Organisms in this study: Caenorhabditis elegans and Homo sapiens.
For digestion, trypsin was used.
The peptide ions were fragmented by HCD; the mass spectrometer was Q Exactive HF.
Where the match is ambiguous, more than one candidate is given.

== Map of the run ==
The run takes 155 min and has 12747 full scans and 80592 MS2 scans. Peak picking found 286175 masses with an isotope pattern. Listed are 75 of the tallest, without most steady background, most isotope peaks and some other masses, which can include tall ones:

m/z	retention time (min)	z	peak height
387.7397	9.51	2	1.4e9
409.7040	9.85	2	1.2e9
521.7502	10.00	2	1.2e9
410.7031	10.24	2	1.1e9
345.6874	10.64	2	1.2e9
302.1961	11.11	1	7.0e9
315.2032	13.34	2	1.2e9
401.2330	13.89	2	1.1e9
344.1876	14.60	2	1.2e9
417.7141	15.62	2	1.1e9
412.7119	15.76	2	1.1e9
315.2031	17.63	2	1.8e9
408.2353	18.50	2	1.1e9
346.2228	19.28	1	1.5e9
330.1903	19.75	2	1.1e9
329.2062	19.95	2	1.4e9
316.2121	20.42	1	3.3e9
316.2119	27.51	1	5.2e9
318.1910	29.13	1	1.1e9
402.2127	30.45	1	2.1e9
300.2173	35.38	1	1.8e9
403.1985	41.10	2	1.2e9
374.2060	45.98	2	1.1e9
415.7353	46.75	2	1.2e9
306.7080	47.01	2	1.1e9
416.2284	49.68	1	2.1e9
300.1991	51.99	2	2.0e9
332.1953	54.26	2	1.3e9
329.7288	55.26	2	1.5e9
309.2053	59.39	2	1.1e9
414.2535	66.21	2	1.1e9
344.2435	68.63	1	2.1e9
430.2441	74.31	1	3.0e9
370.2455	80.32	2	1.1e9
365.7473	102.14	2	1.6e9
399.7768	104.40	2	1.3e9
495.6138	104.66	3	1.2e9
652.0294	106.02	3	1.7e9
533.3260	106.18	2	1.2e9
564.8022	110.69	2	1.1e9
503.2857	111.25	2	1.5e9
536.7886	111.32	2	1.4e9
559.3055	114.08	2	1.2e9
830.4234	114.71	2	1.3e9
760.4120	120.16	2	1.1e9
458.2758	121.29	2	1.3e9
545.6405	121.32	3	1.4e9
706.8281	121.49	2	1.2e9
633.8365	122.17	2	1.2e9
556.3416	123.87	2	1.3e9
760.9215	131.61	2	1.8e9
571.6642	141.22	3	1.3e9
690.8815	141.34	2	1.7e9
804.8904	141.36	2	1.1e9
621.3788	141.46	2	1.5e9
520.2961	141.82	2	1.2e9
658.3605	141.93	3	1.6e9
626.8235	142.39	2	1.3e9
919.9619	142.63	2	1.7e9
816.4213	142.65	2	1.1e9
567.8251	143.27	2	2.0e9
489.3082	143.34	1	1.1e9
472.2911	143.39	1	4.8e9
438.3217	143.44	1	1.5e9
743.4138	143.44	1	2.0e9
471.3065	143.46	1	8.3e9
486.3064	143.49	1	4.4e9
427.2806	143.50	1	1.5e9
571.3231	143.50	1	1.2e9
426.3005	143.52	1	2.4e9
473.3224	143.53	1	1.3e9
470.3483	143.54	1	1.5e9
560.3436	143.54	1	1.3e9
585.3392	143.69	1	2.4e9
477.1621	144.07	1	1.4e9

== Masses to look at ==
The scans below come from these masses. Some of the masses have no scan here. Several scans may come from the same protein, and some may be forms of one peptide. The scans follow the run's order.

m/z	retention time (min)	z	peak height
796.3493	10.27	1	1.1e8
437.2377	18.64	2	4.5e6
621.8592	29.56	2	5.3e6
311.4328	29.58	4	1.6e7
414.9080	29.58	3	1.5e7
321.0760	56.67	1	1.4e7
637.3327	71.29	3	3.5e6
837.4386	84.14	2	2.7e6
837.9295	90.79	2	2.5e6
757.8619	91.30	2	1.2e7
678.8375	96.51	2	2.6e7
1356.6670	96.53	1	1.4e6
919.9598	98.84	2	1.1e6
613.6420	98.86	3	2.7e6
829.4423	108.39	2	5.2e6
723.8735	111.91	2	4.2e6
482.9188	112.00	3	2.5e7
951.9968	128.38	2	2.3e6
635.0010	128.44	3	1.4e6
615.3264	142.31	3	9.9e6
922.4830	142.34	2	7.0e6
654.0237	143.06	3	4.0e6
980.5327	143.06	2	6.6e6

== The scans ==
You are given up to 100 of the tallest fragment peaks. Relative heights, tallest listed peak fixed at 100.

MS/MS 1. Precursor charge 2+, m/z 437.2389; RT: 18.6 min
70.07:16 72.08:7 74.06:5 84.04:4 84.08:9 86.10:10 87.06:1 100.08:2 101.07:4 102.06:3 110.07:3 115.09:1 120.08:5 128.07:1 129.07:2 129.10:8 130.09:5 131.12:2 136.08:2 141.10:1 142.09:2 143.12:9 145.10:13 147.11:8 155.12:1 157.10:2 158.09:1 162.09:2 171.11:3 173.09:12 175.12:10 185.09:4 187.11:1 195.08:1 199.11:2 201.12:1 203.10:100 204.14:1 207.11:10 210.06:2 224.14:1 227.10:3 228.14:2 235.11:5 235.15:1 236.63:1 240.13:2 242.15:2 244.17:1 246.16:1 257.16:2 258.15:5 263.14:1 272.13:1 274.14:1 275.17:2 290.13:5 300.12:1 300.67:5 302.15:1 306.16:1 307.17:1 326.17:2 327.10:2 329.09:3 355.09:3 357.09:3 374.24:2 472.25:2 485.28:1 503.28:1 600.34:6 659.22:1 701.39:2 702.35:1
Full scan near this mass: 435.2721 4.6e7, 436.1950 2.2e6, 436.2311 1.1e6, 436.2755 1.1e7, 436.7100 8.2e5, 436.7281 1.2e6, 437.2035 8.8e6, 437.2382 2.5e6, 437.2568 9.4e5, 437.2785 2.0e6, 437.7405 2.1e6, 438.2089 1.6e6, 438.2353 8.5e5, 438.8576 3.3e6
Top hit: TATPEVQK (confidence 99%)
From: Probable arginine kinase ZC434.8 (ZC434.8, Q27535)
Fragment assignments: immonium P (70.07), immonium V (72.08), a1 (74.06), immonium E-18 (84.04), immonium K-17 (84.08), immonium Q (101.07), immonium E (102.06), y1-18 (129.10), y1-17 (130.09), a2 (145.10), y1 (147.11), b2 (173.09), y2-18 (257.16), y2-17 (258.15), b3 (274.14), y2 (275.17), y5^2+ (300.67), int(PEV) (326.17), y3 (374.24), y4-18 (485.28), y4 (503.28), y5 (600.34), y6 (701.39)

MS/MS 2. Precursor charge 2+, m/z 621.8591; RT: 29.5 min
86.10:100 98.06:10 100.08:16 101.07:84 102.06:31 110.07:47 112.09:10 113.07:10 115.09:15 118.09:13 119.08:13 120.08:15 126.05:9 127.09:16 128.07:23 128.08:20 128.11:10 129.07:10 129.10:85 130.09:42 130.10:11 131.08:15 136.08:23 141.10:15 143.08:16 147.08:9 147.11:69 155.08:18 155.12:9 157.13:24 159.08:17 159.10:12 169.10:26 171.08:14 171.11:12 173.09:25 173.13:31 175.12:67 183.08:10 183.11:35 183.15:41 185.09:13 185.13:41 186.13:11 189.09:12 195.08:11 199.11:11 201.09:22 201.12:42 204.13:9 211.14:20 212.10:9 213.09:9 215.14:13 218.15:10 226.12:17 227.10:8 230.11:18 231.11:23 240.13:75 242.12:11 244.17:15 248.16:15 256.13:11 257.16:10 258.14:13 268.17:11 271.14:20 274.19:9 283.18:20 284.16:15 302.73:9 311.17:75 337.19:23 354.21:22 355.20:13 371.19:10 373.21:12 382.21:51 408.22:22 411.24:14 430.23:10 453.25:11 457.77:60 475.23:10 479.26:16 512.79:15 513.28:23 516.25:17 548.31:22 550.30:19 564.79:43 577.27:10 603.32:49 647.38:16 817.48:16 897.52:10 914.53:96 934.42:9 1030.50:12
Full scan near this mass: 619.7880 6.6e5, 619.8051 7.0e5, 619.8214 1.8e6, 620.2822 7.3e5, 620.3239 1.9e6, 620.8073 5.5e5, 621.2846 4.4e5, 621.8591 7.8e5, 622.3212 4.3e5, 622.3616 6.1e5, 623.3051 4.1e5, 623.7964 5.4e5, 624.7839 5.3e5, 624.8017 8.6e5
Top hit: VTQPGLVHHVR (confidence 99%)
From: Peptidase M16 N-terminal domain-containing protein (ucr-2.3, Q9TZ33)
Fragment assignments: immonium L/I (86.10), immonium Q (101.07), immonium H (110.07), immonium R-17 (112.09), a2 (173.13), y1 (175.12), b2-18 (183.11), b2 (201.12), y2-17 (257.16), int(PGL) (268.17), y2 (274.19), b3-18 (311.17), b4-18 (408.22), y3 (411.24), y8^2+ (457.77), y9-17^2+ (513.28), y4 (548.31), y5 (647.38), y7 (817.48), y8-17 (897.52), y8 (914.53)

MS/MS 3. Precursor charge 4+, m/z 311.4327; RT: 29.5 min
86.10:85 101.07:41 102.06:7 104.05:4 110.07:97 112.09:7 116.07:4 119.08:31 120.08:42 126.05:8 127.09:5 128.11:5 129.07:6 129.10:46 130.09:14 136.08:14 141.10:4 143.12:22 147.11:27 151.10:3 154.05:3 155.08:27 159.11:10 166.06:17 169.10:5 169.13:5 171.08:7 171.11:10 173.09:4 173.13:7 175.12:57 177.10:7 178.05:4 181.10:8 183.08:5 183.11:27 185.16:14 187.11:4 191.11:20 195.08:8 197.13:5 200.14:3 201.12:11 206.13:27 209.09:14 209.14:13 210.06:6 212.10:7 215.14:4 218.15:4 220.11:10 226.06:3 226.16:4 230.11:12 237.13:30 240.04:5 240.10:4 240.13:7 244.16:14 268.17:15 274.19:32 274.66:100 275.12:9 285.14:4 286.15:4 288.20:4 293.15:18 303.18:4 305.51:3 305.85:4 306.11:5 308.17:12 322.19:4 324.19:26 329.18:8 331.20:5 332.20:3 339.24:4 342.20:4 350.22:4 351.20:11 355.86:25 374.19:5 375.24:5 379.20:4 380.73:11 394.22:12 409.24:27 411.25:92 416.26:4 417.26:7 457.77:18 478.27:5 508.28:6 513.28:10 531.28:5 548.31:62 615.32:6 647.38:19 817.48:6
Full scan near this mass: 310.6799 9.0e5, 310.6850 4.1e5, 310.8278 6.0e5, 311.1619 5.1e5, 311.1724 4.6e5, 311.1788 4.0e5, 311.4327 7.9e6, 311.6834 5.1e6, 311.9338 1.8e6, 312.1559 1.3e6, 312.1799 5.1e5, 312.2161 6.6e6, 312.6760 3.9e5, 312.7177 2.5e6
Same neutral mass as scan 2, at another charge and at about the same time. The peaks in common include scan 2's b2, y1, y2, y3, y4, y5, y7 and y8^2+.
Top hit: VTQPGLVHHVR (confidence 99%)
From: Peptidase M16 N-terminal domain-containing protein (ucr-2.3, Q9TZ33)
Fragment assignments: immonium L/I (86.10), immonium Q (101.07), immonium H (110.07), immonium R-17 (112.09), int(PG-28) (127.09), int(GL-28) (143.12), int(PG) (155.08), int(GL) (171.11), a2 (173.13), y1 (175.12), b2-18 (183.11), b2 (201.12), y3^2+ (206.13), int(VH-28) (209.14), int(TQ-18) (212.10), int(TQ) (230.11), int(VH) (237.13), int(PGL) (268.17), y2 (274.19), y4^2+ (274.66), int(HH) (275.12), y8^3+ (305.51), y5^2+ (324.19), b3 (329.18), int(LVH) (350.22), int(VHH) (374.19), y6^2+ (380.73), y3-17 (394.22), y7^2+ (409.24), y3 (411.25), y8^2+ (457.77), y9-17^2+ (513.28), y4-17 (531.28), y4 (548.31), y5 (647.38), y7 (817.48)

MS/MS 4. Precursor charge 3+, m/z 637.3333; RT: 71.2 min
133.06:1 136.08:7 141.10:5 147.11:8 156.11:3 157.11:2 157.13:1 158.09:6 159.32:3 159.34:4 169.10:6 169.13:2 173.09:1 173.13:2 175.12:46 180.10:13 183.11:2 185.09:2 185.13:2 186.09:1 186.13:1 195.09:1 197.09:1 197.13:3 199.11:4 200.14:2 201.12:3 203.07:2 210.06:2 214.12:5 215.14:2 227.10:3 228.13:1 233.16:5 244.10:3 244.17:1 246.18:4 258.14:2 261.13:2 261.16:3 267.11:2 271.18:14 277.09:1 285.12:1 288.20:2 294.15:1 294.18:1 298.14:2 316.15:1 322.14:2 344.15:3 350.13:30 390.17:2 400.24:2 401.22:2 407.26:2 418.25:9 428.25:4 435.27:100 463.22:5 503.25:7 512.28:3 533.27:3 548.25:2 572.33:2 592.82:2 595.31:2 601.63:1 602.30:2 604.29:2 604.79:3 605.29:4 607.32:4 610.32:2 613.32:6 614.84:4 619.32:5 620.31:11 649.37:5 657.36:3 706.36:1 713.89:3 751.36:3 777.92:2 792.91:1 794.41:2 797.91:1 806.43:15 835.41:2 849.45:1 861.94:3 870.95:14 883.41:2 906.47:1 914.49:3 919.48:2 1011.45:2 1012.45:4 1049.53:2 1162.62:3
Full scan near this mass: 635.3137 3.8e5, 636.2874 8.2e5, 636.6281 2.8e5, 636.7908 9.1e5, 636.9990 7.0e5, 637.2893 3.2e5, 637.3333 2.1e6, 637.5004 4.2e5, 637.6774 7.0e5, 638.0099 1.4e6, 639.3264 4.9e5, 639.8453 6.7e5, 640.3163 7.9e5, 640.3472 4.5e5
Top hit: APEGQELNRPAEVTLER as its M+1 isotope (confidence 98%)
From: Nuclear pore complex protein Nup98-Nup96 (npp-10, G5EEH9)
Fragment assignments: a2 (141.10), y1-18 (157.11), y1-17 (158.09), b2 (169.10), y1 (175.12), b3 (298.14), y10^2+ (592.82), y16^3+ (613.32), y11^2+ (649.37), y12^2+ (713.89), y13^2+ (777.92), b15-18^2+ (794.41), y14-17^2+ (797.91), y14^2+ (806.43), y15-18^2+ (861.94), y15^2+ (870.95), y8 (914.49), y16^2+ (919.48)

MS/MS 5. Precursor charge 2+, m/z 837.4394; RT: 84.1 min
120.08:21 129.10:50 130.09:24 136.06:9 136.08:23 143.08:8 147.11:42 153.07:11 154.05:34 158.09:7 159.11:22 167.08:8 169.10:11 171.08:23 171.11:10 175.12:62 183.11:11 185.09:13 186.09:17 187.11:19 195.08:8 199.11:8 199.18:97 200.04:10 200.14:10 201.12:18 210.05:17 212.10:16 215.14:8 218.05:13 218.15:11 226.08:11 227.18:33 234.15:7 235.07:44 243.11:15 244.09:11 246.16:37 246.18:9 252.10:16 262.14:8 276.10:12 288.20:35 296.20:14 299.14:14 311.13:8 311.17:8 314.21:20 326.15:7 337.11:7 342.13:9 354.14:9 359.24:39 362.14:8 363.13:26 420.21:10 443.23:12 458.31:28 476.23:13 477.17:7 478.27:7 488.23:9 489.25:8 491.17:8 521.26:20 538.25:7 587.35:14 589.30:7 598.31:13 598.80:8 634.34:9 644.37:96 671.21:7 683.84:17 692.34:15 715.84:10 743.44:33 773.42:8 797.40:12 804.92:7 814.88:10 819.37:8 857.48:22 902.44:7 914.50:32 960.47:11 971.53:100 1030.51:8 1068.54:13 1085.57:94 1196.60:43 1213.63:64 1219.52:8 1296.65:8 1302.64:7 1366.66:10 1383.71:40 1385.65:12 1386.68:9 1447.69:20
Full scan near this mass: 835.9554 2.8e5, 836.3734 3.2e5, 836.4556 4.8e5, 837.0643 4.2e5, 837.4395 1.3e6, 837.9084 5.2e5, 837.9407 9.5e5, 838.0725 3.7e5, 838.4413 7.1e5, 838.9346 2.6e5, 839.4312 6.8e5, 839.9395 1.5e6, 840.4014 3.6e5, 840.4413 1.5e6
Top hit: IISM[Oxidation]QNGGNVGEVLAR (confidence 99%)
From: Probable arginine kinase ZC434.8 (ZC434.8, Q27535)
Fragment assignments: y1-17 (158.09), y1 (175.12), int(IS-18) (183.11), a2 (199.18), int(IS) (201.12), b2 (227.18), int(SM[Oxidation]) (235.07), int(QN) (243.11), y2 (246.16), int(M[Oxidation]Q) (276.10), b3-18 (296.20), b3 (314.21), y3 (359.24), int(SM[Oxidation]Q) (363.13), b4-18 (443.23), y4 (458.31), int(SM[Oxidation]QN) (477.17), y5 (587.35), b5 (589.30), y12-18^2+ (598.31), y12-17^2+ (598.80), y6 (644.37), y14-17^2+ (715.84), y7 (743.44), y8 (857.48), y9 (914.50), y10 (971.53), b10 (1030.51), y11-17 (1068.54), y11 (1085.57), y12-17 (1196.60), y12 (1213.63), y14-64 (1383.71), y14 (1447.69)
Likely interfering peptide: ENQTQIYYITGESK (2+, m/z 837.41): y1 (147.11), y2 (234.15), b2 (244.09), y4 (420.21), y5 (521.26), y6 (634.34), y8 (960.47)

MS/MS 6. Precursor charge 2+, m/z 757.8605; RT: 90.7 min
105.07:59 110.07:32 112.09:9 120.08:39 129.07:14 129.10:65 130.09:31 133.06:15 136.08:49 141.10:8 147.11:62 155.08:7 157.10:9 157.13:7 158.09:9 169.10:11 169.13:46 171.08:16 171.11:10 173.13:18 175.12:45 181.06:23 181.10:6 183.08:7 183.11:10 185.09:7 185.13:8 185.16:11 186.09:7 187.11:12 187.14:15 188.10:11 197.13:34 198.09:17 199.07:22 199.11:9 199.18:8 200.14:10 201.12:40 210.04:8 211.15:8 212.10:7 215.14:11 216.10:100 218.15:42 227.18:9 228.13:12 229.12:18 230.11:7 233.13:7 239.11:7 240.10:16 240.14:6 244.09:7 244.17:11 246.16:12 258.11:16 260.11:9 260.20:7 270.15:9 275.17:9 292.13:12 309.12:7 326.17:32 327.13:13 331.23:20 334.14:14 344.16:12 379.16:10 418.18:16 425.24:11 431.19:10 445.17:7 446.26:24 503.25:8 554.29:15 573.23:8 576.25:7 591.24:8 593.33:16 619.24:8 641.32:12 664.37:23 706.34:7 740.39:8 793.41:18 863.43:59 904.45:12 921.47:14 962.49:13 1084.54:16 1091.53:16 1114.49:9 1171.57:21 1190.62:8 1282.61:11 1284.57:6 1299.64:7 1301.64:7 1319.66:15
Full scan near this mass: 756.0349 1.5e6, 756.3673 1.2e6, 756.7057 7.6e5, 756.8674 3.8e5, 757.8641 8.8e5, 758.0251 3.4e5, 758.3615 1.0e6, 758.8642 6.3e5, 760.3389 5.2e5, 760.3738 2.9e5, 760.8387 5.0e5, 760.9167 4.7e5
Top hit: SQQSYQEAFDIAK (confidence 99%)
From: 14-3-3-like protein 2 (ftt-2, Q20655)
Fragment assignments: immonium F (120.08), y1-18 (129.10), y1-17 (130.09), immonium Y (136.08), y1 (147.11), a2 (188.10), b2-18 (198.09), b2-17 (199.07), y2-18 (200.14), y2-17 (201.12), b2 (216.10), y2 (218.15), b3-17 (327.13), y3 (331.23), int(AFD) (334.14), b3 (344.16), int(QSY) (379.16), b4 (431.19), y4 (446.26), b5-18 (576.25), y5 (593.33), y11-18^2+ (641.32), y6 (664.37), y7 (793.41), y8-17 (904.45), y8 (921.47), y9 (1084.54), y10 (1171.57), y11-17 (1282.61), y11 (1299.64)

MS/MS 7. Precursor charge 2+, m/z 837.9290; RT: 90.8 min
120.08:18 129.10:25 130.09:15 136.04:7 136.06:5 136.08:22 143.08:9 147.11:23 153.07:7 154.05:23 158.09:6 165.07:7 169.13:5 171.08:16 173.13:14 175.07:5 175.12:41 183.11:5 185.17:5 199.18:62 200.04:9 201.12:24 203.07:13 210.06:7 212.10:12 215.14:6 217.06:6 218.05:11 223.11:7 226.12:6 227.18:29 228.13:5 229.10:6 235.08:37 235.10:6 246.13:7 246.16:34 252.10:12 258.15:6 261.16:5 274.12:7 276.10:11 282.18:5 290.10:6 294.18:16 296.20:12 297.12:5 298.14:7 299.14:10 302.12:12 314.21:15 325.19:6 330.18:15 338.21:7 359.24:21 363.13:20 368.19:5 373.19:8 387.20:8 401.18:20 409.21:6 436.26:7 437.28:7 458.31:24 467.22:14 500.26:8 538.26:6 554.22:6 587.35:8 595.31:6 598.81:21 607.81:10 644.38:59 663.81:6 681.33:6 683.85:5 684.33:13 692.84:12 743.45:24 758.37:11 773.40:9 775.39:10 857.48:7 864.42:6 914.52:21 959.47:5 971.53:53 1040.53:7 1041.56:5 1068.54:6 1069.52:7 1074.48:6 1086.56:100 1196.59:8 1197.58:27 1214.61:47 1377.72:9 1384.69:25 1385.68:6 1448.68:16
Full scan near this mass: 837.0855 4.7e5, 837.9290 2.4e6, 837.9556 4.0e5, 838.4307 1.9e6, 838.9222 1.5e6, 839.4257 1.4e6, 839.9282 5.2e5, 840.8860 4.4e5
Relative to scan 5, this peptide measures about 0.98 Da heavier. Recurring here: that scan's y2, y3, y4, y5, y6, y7, y8 and y10. Moved by the same mass: that scan's y11 to 1086.56, y12 to 1214.61, y14 to 1448.68.
Top hit: IISM[Oxidation]QN[Deamidated]GGNVGEVLAR (confidence 99%)
From: Probable arginine kinase ZC434.8 (ZC434.8, Q27535)
Fragment assignments: y1-17 (158.09), int(IS-28) (173.13), y1 (175.12), int(IS-18) (183.11), a2 (199.18), int(IS) (201.12), int(SM[Oxidation]-18) (217.06), b2 (227.18), int(GGN) (229.10), int(SM[Oxidation]) (235.08), y2 (246.16), int(M[Oxidation]Q) (276.10), b3-18 (296.20), b3 (314.21), y3 (359.24), int(SM[Oxidation]Q) (363.13), y4 (458.31), y5 (587.35), y12-18^2+ (598.81), y12^2+ (607.81), y6 (644.38), y13^2+ (681.33), y7 (743.45), y8 (857.48), y10 (971.53), y11-18 (1068.54), y11-17 (1069.52), y11 (1086.56), y12-18 (1196.59), y12-17 (1197.58), y12 (1214.61), y14-64 (1384.69), y14 (1448.68)

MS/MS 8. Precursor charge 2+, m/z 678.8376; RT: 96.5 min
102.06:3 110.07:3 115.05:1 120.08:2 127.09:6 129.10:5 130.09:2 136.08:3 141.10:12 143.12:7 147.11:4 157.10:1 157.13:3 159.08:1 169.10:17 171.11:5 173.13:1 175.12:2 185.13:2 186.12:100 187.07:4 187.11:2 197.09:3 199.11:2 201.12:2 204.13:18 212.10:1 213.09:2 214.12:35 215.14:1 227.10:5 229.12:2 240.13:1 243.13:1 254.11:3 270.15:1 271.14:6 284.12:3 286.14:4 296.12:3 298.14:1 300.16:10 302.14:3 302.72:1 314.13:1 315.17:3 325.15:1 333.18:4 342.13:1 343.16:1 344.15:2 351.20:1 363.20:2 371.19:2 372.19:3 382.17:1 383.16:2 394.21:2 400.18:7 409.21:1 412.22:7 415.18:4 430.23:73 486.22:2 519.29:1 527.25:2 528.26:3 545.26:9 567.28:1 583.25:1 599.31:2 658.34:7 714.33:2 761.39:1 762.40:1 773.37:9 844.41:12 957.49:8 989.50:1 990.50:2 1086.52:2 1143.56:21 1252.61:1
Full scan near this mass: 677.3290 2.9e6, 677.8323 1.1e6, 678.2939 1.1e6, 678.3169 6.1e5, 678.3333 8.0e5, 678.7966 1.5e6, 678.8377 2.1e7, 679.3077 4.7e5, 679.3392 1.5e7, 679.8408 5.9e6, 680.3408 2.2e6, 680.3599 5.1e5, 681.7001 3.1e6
Top hit: NVGELADLDPEGK (confidence 99%)
From: Probable arginine kinase ZC434.8 (ZC434.8, Q27535)
Fragment assignments: immonium E (102.06), y1-18 (129.10), y1-17 (130.09), y1 (147.11), int(VG) (157.10), int(LA-28) (157.13), int(GE-28) (159.08), int(LA) (185.13), a2 (186.12), int(GE) (187.07), y2-17 (187.11), b2-17 (197.09), int(PE-28) (199.11), int(DL-28) (201.12), y2 (204.13), int(DP) (213.09), b2 (214.12), int(EL-28) (215.14), int(PE) (227.10), int(DL) (229.12), int(EL) (243.13), b3-17 (254.11), b3 (271.14), int(PEG) (284.12), int(VGE) (286.14), int(GEL) (300.16), y3-18 (315.17), y3 (333.18), int(DPE) (342.13), int(DLD) (344.15), int(GELA) (371.19), a4 (372.19), b4-18 (382.17), b4-17 (383.16), b4 (400.18), y4-18 (412.22), int(ADLD) (415.18), y4 (430.23), y5-18 (527.25), y5 (545.26), b6-17 (567.28), y6 (658.34), y7 (773.37), y8 (844.41), y9 (957.49), y10 (1086.52), y11 (1143.56)

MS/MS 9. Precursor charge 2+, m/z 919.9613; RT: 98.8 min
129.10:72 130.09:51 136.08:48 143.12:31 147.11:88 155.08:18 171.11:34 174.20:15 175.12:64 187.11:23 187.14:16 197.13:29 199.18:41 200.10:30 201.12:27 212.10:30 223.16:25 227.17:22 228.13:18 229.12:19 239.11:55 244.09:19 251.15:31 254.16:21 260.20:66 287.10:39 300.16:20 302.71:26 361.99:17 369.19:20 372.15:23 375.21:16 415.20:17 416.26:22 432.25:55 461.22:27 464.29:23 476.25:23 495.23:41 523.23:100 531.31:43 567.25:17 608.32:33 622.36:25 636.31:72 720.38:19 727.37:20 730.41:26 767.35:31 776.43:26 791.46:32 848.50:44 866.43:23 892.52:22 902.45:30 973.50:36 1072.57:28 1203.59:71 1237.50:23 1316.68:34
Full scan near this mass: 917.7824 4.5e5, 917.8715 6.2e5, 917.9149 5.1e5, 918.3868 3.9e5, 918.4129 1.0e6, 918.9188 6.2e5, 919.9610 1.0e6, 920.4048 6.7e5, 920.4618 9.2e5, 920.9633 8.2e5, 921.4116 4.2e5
Top hit: GNDVHIMVAGDGAAVGDLK (confidence 99%)
From: Peptidase M16 N-terminal domain-containing protein (ucr-2.3, Q9TZ33)
Fragment assignments: y1-18 (129.10), y1-17 (130.09), int(VA-28) (143.12), y1 (147.11), int(VA) (171.11), int(GAA) (200.10), int(DL-28) (201.12), int(HI-28) (223.16), int(VAG) (228.13), int(DL) (229.12), int(AGD) (244.09), int(HI) (251.15), y2 (260.20), b3 (287.10), y4 (432.25), a5 (495.23), b5 (523.23), y5 (531.31), a6 (608.32), b6 (636.31), y15^2+ (727.37), y8 (730.41), b7 (767.35), b8 (866.43), y10 (902.45), y11 (973.50), y12 (1072.57), y13 (1203.59)

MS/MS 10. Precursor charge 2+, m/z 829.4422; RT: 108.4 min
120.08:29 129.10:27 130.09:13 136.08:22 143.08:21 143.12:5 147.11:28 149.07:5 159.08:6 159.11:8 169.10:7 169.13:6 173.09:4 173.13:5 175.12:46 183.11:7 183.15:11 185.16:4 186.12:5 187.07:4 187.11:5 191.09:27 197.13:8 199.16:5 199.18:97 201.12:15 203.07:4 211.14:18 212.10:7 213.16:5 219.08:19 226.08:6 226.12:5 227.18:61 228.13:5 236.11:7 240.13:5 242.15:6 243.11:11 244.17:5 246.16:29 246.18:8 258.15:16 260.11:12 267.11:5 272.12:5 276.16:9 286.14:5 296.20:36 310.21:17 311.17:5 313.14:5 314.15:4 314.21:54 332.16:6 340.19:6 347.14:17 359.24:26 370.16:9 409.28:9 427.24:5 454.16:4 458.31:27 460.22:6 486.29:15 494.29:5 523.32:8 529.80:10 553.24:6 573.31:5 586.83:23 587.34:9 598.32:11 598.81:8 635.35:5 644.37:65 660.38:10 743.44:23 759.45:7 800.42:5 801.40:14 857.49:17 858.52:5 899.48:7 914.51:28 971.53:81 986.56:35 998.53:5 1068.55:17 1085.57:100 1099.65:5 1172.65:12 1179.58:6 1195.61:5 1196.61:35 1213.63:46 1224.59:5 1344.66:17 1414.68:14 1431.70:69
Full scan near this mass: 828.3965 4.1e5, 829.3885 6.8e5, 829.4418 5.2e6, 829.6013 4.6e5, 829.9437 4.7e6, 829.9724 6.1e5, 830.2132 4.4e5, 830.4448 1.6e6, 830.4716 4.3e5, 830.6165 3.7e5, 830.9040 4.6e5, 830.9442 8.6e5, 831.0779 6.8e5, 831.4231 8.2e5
Relative to scan 5, this peptide measures about 15.99 Da lighter. Shared peaks include scan 5's y4, y6, y7, y8, y9, y10, y11 and y12. Moved by the same mass: scan 5's b5 to 573.31, y14 to 1431.70.
Top hit: IISMQNGGNVGEVLAR (confidence 99%)
From: Probable arginine kinase ZC434.8 (ZC434.8, Q27535)
Fragment assignments: int(GE-28) (159.08), int(IS-28) (173.13), y1 (175.12), int(IS-18) (183.11), int(VL-28) (185.16), int(GE) (187.07), int(SM-28) (191.09), a2 (199.18), int(IS) (201.12), int(VL) (213.16), int(SM) (219.08), b2 (227.18), int(QN) (243.11), y2 (246.16), int(MQ) (260.11), int(VGE) (286.14), b3-18 (296.20), b3 (314.21), int(ISM) (332.16), int(SMQ) (347.14), y3 (359.24), b4-18 (427.24), y4 (458.31), int(ISMQ) (460.22), b5 (573.31), y12-18^2+ (598.32), y12-17^2+ (598.81), y6 (644.37), y7 (743.44), b8 (801.40), y8 (857.49), y9 (914.51), y10 (971.53), y11-17 (1068.55), y11 (1085.57), y12-18 (1195.61), y12-17 (1196.61), y12 (1213.63), y13 (1344.66), y14-17 (1414.68), y14 (1431.70)

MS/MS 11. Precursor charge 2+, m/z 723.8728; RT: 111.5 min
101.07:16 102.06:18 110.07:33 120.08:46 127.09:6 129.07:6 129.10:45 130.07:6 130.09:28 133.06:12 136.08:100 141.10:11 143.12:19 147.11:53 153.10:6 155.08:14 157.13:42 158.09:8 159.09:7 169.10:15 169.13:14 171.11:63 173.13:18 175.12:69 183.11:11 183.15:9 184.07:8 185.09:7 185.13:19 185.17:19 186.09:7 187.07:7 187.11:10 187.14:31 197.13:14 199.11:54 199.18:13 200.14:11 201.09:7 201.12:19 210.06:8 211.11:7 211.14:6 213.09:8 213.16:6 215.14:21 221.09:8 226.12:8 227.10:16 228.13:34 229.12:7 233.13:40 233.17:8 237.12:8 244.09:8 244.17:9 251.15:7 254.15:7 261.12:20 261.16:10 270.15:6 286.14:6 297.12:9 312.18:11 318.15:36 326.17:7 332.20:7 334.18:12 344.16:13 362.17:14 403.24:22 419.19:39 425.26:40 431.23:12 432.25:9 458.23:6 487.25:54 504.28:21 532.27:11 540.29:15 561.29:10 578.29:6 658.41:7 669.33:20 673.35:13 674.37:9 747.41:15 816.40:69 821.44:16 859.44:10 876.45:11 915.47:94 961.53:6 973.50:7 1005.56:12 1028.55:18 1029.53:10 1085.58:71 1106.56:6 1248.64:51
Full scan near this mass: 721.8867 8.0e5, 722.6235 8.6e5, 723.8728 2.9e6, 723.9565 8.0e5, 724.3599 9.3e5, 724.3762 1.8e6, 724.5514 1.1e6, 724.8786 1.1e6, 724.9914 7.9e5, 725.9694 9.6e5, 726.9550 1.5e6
Top hit: TPYGIVFEDIHR (confidence 99%)
From: Peptidase M16 N-terminal domain-containing protein (ucr-2.3, Q9TZ33)
Fragment assignments: immonium E (102.06), immonium H (110.07), immonium F (120.08), immonium Y (136.08), y1-17 (158.09), a2 (171.11), y1 (175.12), int(IV-28) (185.17), b2 (199.11), int(DI-28) (201.12), int(IV) (213.16), int(YG) (221.09), int(DI) (229.12), int(PY-28) (233.13), int(IH) (251.15), int(PY) (261.12), y2 (312.18), int(PYG) (318.15), a3 (334.18), b3-18 (344.16), b3 (362.17), b4 (419.19), y3 (425.26), int(PYGI) (431.23), y7^2+ (458.23), a5 (504.28), b5 (532.27), y4 (540.29), y5 (669.33), y11^2+ (673.35), y6 (816.40), y7 (915.47), y8 (1028.55), y9 (1085.58), y10 (1248.64)

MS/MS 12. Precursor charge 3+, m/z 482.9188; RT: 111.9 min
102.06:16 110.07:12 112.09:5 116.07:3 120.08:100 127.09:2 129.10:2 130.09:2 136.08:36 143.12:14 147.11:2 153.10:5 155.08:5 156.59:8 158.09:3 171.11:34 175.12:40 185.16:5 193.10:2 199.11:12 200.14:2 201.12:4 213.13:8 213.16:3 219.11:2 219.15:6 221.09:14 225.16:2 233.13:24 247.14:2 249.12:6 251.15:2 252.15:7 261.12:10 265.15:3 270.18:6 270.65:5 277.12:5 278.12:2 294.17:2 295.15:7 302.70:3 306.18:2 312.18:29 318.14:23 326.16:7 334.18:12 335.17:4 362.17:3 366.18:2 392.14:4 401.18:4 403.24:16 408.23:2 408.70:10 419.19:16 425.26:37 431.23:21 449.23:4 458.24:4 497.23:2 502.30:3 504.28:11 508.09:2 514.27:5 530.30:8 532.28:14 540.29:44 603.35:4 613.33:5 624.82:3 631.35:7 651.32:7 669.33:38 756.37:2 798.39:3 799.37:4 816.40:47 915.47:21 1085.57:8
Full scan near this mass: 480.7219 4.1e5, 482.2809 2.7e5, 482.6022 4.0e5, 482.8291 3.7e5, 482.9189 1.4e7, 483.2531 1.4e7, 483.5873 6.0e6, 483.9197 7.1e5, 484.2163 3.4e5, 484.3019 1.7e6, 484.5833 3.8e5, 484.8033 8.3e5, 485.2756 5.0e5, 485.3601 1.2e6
The same neutral mass as scan 11, in a different charge state and at about the same time. Shared peaks include scan 11's y2, y3, y4, y5, y6, y7, y7^2+ and y9.
Top hit: TPYGIVFEDIHR (confidence 99%)
From: Peptidase M16 N-terminal domain-containing protein (ucr-2.3, Q9TZ33)
Fragment assignments: immonium E (102.06), immonium H (110.07), immonium R-17 (112.09), immonium F (120.08), immonium Y (136.08), y2^2+ (156.59), y1-17 (158.09), a2 (171.11), y1 (175.12), int(YG-28) (193.10), b2 (199.11), y3^2+ (213.13), int(VF-28) (219.15), int(YG) (221.09), int(PY-28) (233.13), int(VF) (247.14), int(FE-28) (249.12), int(IH) (251.15), int(PY) (261.12), int(GIV) (270.18), y4^2+ (270.65), int(FE) (277.12), y2-18 (294.17), y2-17 (295.15), y2 (312.18), int(PYG) (318.14), y5-18^2+ (326.16), a3 (334.18), y5^2+ (335.17), b3 (362.17), int(DIH) (366.18), b4-18 (401.18), y3-17 (408.23), y6^2+ (408.70), b4 (419.19), y3 (425.26), int(PYGI) (431.23), y7-18^2+ (449.23), y7^2+ (458.24), a5 (504.28), b5-18 (514.27), int(PYGIV) (530.30), b5 (532.28), y4 (540.29), b6-18 (613.33), y10^2+ (624.82), b6 (631.35), y5-18 (651.32), y5 (669.33), y6-18 (798.39), y6-17 (799.37), y6 (816.40), y7 (915.47), y9 (1085.57)

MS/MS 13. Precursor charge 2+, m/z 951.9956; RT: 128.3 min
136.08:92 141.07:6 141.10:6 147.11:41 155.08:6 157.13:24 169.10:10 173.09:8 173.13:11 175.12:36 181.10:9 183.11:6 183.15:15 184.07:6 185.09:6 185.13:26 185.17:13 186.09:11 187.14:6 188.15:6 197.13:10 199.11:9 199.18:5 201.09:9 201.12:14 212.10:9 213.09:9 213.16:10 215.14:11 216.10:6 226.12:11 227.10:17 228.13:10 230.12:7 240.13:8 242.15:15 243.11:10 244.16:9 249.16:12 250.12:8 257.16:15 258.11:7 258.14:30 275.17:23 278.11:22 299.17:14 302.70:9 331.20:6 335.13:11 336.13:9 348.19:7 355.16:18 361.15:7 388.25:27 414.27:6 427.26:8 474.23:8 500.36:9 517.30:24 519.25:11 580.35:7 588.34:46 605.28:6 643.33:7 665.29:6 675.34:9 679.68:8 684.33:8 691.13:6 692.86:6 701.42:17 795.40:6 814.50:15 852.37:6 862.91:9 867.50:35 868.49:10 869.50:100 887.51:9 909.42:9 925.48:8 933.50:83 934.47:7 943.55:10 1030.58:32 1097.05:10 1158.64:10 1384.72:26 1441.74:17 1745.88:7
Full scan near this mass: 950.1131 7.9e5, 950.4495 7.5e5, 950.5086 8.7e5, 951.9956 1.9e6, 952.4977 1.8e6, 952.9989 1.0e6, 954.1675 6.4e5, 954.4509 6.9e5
Top hit: ALYNGPEQSELIAEIQK (confidence 99%)
From: Peptidase M16 N-terminal domain-containing protein (ucr-2.3, Q9TZ33)
Fragment assignments: immonium Y (136.08), y1 (147.11), a2 (157.13), b2 (185.13), y2-18 (257.16), y2-17 (258.14), y2 (275.17), int(YNG) (335.13), b3 (348.19), int(PEQ) (355.16), y3 (388.25), int(ELIA) (427.26), y4 (517.30), b5 (519.25), y5 (588.34), y12^2+ (692.86), y6 (701.42), y7 (814.50), y8 (943.55), y9 (1030.58), y10 (1158.64), y12 (1384.72), y13 (1441.74)

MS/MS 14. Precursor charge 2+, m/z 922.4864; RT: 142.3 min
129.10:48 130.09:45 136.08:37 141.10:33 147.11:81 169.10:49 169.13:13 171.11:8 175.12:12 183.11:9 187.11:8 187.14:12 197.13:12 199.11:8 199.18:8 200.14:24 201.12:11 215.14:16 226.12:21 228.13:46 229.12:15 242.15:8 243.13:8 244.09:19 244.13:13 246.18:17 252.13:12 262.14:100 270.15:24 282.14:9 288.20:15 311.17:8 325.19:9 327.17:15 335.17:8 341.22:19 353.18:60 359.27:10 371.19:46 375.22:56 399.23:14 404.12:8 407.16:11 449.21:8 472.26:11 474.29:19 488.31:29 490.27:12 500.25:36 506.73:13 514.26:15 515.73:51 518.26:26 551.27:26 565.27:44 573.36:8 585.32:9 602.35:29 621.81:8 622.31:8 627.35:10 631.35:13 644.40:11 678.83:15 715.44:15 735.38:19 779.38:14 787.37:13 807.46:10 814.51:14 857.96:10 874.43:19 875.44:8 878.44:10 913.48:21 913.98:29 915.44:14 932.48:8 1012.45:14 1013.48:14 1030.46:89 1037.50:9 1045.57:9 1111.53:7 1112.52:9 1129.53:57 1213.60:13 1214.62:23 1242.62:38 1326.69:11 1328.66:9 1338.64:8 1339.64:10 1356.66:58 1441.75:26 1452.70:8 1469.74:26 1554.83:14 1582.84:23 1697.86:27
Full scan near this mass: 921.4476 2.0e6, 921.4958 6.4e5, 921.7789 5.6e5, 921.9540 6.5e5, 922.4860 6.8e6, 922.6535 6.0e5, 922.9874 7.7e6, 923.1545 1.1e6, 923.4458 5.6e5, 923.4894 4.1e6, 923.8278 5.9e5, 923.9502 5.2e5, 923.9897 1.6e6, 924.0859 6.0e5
Top hit: ELRDIC[Carbamidomethyl]QDVLNLLDK (confidence 99%)
From: 14-3-3-like protein 2 (ftt-2, Q20655)
Fragment assignments: y1-18 (129.10), y1-17 (130.09), y1 (147.11), int(LN-28) (200.14), int(DI-28) (201.12), a2 (215.14), int(LN) (228.13), int(DI) (229.12), b2 (243.13), int(QD) (244.09), y2-18 (244.13), y2 (262.14), int(LNL) (341.22), y3 (375.22), b3 (399.23), int(C[Carbamidomethyl]QD) (404.12), y4 (488.31), b8-18^2+ (506.73), b4 (514.26), b8^2+ (515.73), b9^2+ (565.27), y5-17 (585.32), y5 (602.35), b10^2+ (621.81), b10^2+ 13C (622.31), b5 (627.35), b11^2+ (678.83), y6 (715.44), b12^2+ (735.38), b6 (787.37), y7 (814.51), y14^2+ (857.96), precursor-18^2+ (913.48), precursor-18^2+ 13C (913.98), b7 (915.44), b8-18 (1012.45), b8 (1030.46), b9-17 (1112.52), b9 (1129.53), a10 (1214.62), b10 (1242.62), a11 (1328.66), b11-18 (1338.64), b11-17 (1339.64), b11 (1356.66), a12 (1441.75), b12 (1469.74), a13 (1554.83), b13 (1582.84), b14 (1697.86)

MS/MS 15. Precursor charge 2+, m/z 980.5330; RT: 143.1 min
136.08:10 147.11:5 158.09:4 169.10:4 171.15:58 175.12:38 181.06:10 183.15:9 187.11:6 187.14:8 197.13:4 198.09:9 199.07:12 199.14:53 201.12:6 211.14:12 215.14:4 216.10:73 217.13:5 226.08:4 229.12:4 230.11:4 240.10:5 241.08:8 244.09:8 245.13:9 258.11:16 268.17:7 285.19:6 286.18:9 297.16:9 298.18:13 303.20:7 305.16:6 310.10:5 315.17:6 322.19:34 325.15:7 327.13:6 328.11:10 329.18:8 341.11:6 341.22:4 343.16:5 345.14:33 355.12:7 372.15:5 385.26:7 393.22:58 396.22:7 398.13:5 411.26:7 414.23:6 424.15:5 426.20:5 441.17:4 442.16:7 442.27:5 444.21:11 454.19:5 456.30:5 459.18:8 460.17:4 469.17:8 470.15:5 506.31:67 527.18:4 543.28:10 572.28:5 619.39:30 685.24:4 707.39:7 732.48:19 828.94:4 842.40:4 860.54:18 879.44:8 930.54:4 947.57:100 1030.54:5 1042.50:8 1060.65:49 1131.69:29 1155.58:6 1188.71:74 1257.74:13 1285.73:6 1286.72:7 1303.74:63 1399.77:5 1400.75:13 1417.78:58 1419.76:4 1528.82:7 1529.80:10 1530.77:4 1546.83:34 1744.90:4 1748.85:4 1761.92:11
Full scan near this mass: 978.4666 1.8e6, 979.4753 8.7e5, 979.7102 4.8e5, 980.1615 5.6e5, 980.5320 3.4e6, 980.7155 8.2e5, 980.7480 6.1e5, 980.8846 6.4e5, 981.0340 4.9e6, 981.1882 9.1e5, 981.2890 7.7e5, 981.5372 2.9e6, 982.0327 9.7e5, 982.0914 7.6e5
Top hit: VVSQENN[Deamidated]GAISQLILAFR (confidence 99%)
From: Peptidase M16 N-terminal domain-containing protein (ucr-2.3, Q9TZ33)
Fragment assignments: y1-17 (158.09), int(VS-18) (169.10), a2 (171.15), y1 (175.12), int(VS) (187.11), int(SQ-18) (198.09), b2 (199.14), int(IS) (201.12), int(SQ) (216.10), int(EN-18) (226.08), int(QE-28) (230.11), int(QE-18) (240.10), int(EN) (244.09), int(QE) (258.11), b3-18 (268.17), b3 (286.18), int(VSQ-18) (297.16), y2-17 (305.16), int(VSQ) (315.17), y2 (322.19), int(SQE-18) (327.13), int(ISQ) (329.18), int(SQE) (345.14), y3 (393.22), b4-18 (396.22), b4 (414.23), int(VSQE) (444.21), int(SQEN) (459.18), y4 (506.31), b5 (543.28), y5 (619.39), y6 (732.48), y15-18^2+ (828.94), y7 (860.54), y8-17 (930.54), y8 (947.57), y9 (1060.65), y10 (1131.69), y11 (1188.71), y12-18 (1285.73), y12-17 (1286.72), y12 (1303.74), y13-18 (1399.77), y13-17 (1400.75), y13 (1417.78), y14-18 (1528.82), y14-17 (1529.80), y14 (1546.83), y16-17 (1744.90), y16 (1761.92)

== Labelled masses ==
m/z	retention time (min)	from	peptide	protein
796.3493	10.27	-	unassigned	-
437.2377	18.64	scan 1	TATPEVQK	ZC434.8
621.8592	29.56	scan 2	VTQPGLVHHVR	ucr-2.3
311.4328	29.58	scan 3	VTQPGLVHHVR	ucr-2.3
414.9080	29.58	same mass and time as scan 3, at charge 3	VTQPGLVHHVR	ucr-2.3
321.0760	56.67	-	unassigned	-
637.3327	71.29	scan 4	APEGQELNRPAEVTLER as its M+1 isotope	npp-10
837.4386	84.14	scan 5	IISM[Oxidation]QNGGNVGEVLAR	ZC434.8
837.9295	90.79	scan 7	IISM[Oxidation]QN[Deamidated]GGNVGEVLAR	ZC434.8
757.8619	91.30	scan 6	SQQSYQEAFDIAK	ftt-2
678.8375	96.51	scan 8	NVGELADLDPEGK	ZC434.8
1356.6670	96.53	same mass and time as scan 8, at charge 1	NVGELADLDPEGK	ZC434.8
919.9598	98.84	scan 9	GNDVHIMVAGDGAAVGDLK	ucr-2.3
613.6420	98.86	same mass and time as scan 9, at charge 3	GNDVHIMVAGDGAAVGDLK	ucr-2.3
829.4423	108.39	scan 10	IISMQNGGNVGEVLAR	ZC434.8
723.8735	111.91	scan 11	TPYGIVFEDIHR	ucr-2.3
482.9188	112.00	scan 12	TPYGIVFEDIHR	ucr-2.3
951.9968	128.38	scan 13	ALYNGPEQSELIAEIQK	ucr-2.3
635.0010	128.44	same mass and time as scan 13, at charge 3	ALYNGPEQSELIAEIQK	ucr-2.3
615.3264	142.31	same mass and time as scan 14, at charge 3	ELRDIC[Carbamidomethyl]QDVLNLLDK	ftt-2
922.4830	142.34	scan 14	ELRDIC[Carbamidomethyl]QDVLNLLDK	ftt-2
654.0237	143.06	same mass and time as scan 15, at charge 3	VVSQENN[Deamidated]GAISQLILAFR	ucr-2.3
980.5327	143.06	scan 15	VVSQENN[Deamidated]GAISQLILAFR	ucr-2.3

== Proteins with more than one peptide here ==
- Scans 1, 5, 7, 8 and 10: 3 peptides of Probable arginine kinase ZC434.8 (ZC434.8, Q27535). These scans cover residues 2-9, 109-121 and 234-249 of its 360 residues.
- Scans 2, 3, 9, 11, 12, 13 and 15: 5 peptides of Peptidase M16 N-terminal domain-containing protein (ucr-2.3, Q9TZ33). These scans cover residues 32-49, 57-67, 149-160, 246-264 and 377-393 of its 427 residues.
- Scans 6 and 14: 2 peptides of 14-3-3-like protein 2 (ftt-2, Q20655). These scans cover residues 91-105 and 147-159 of its 248 residues.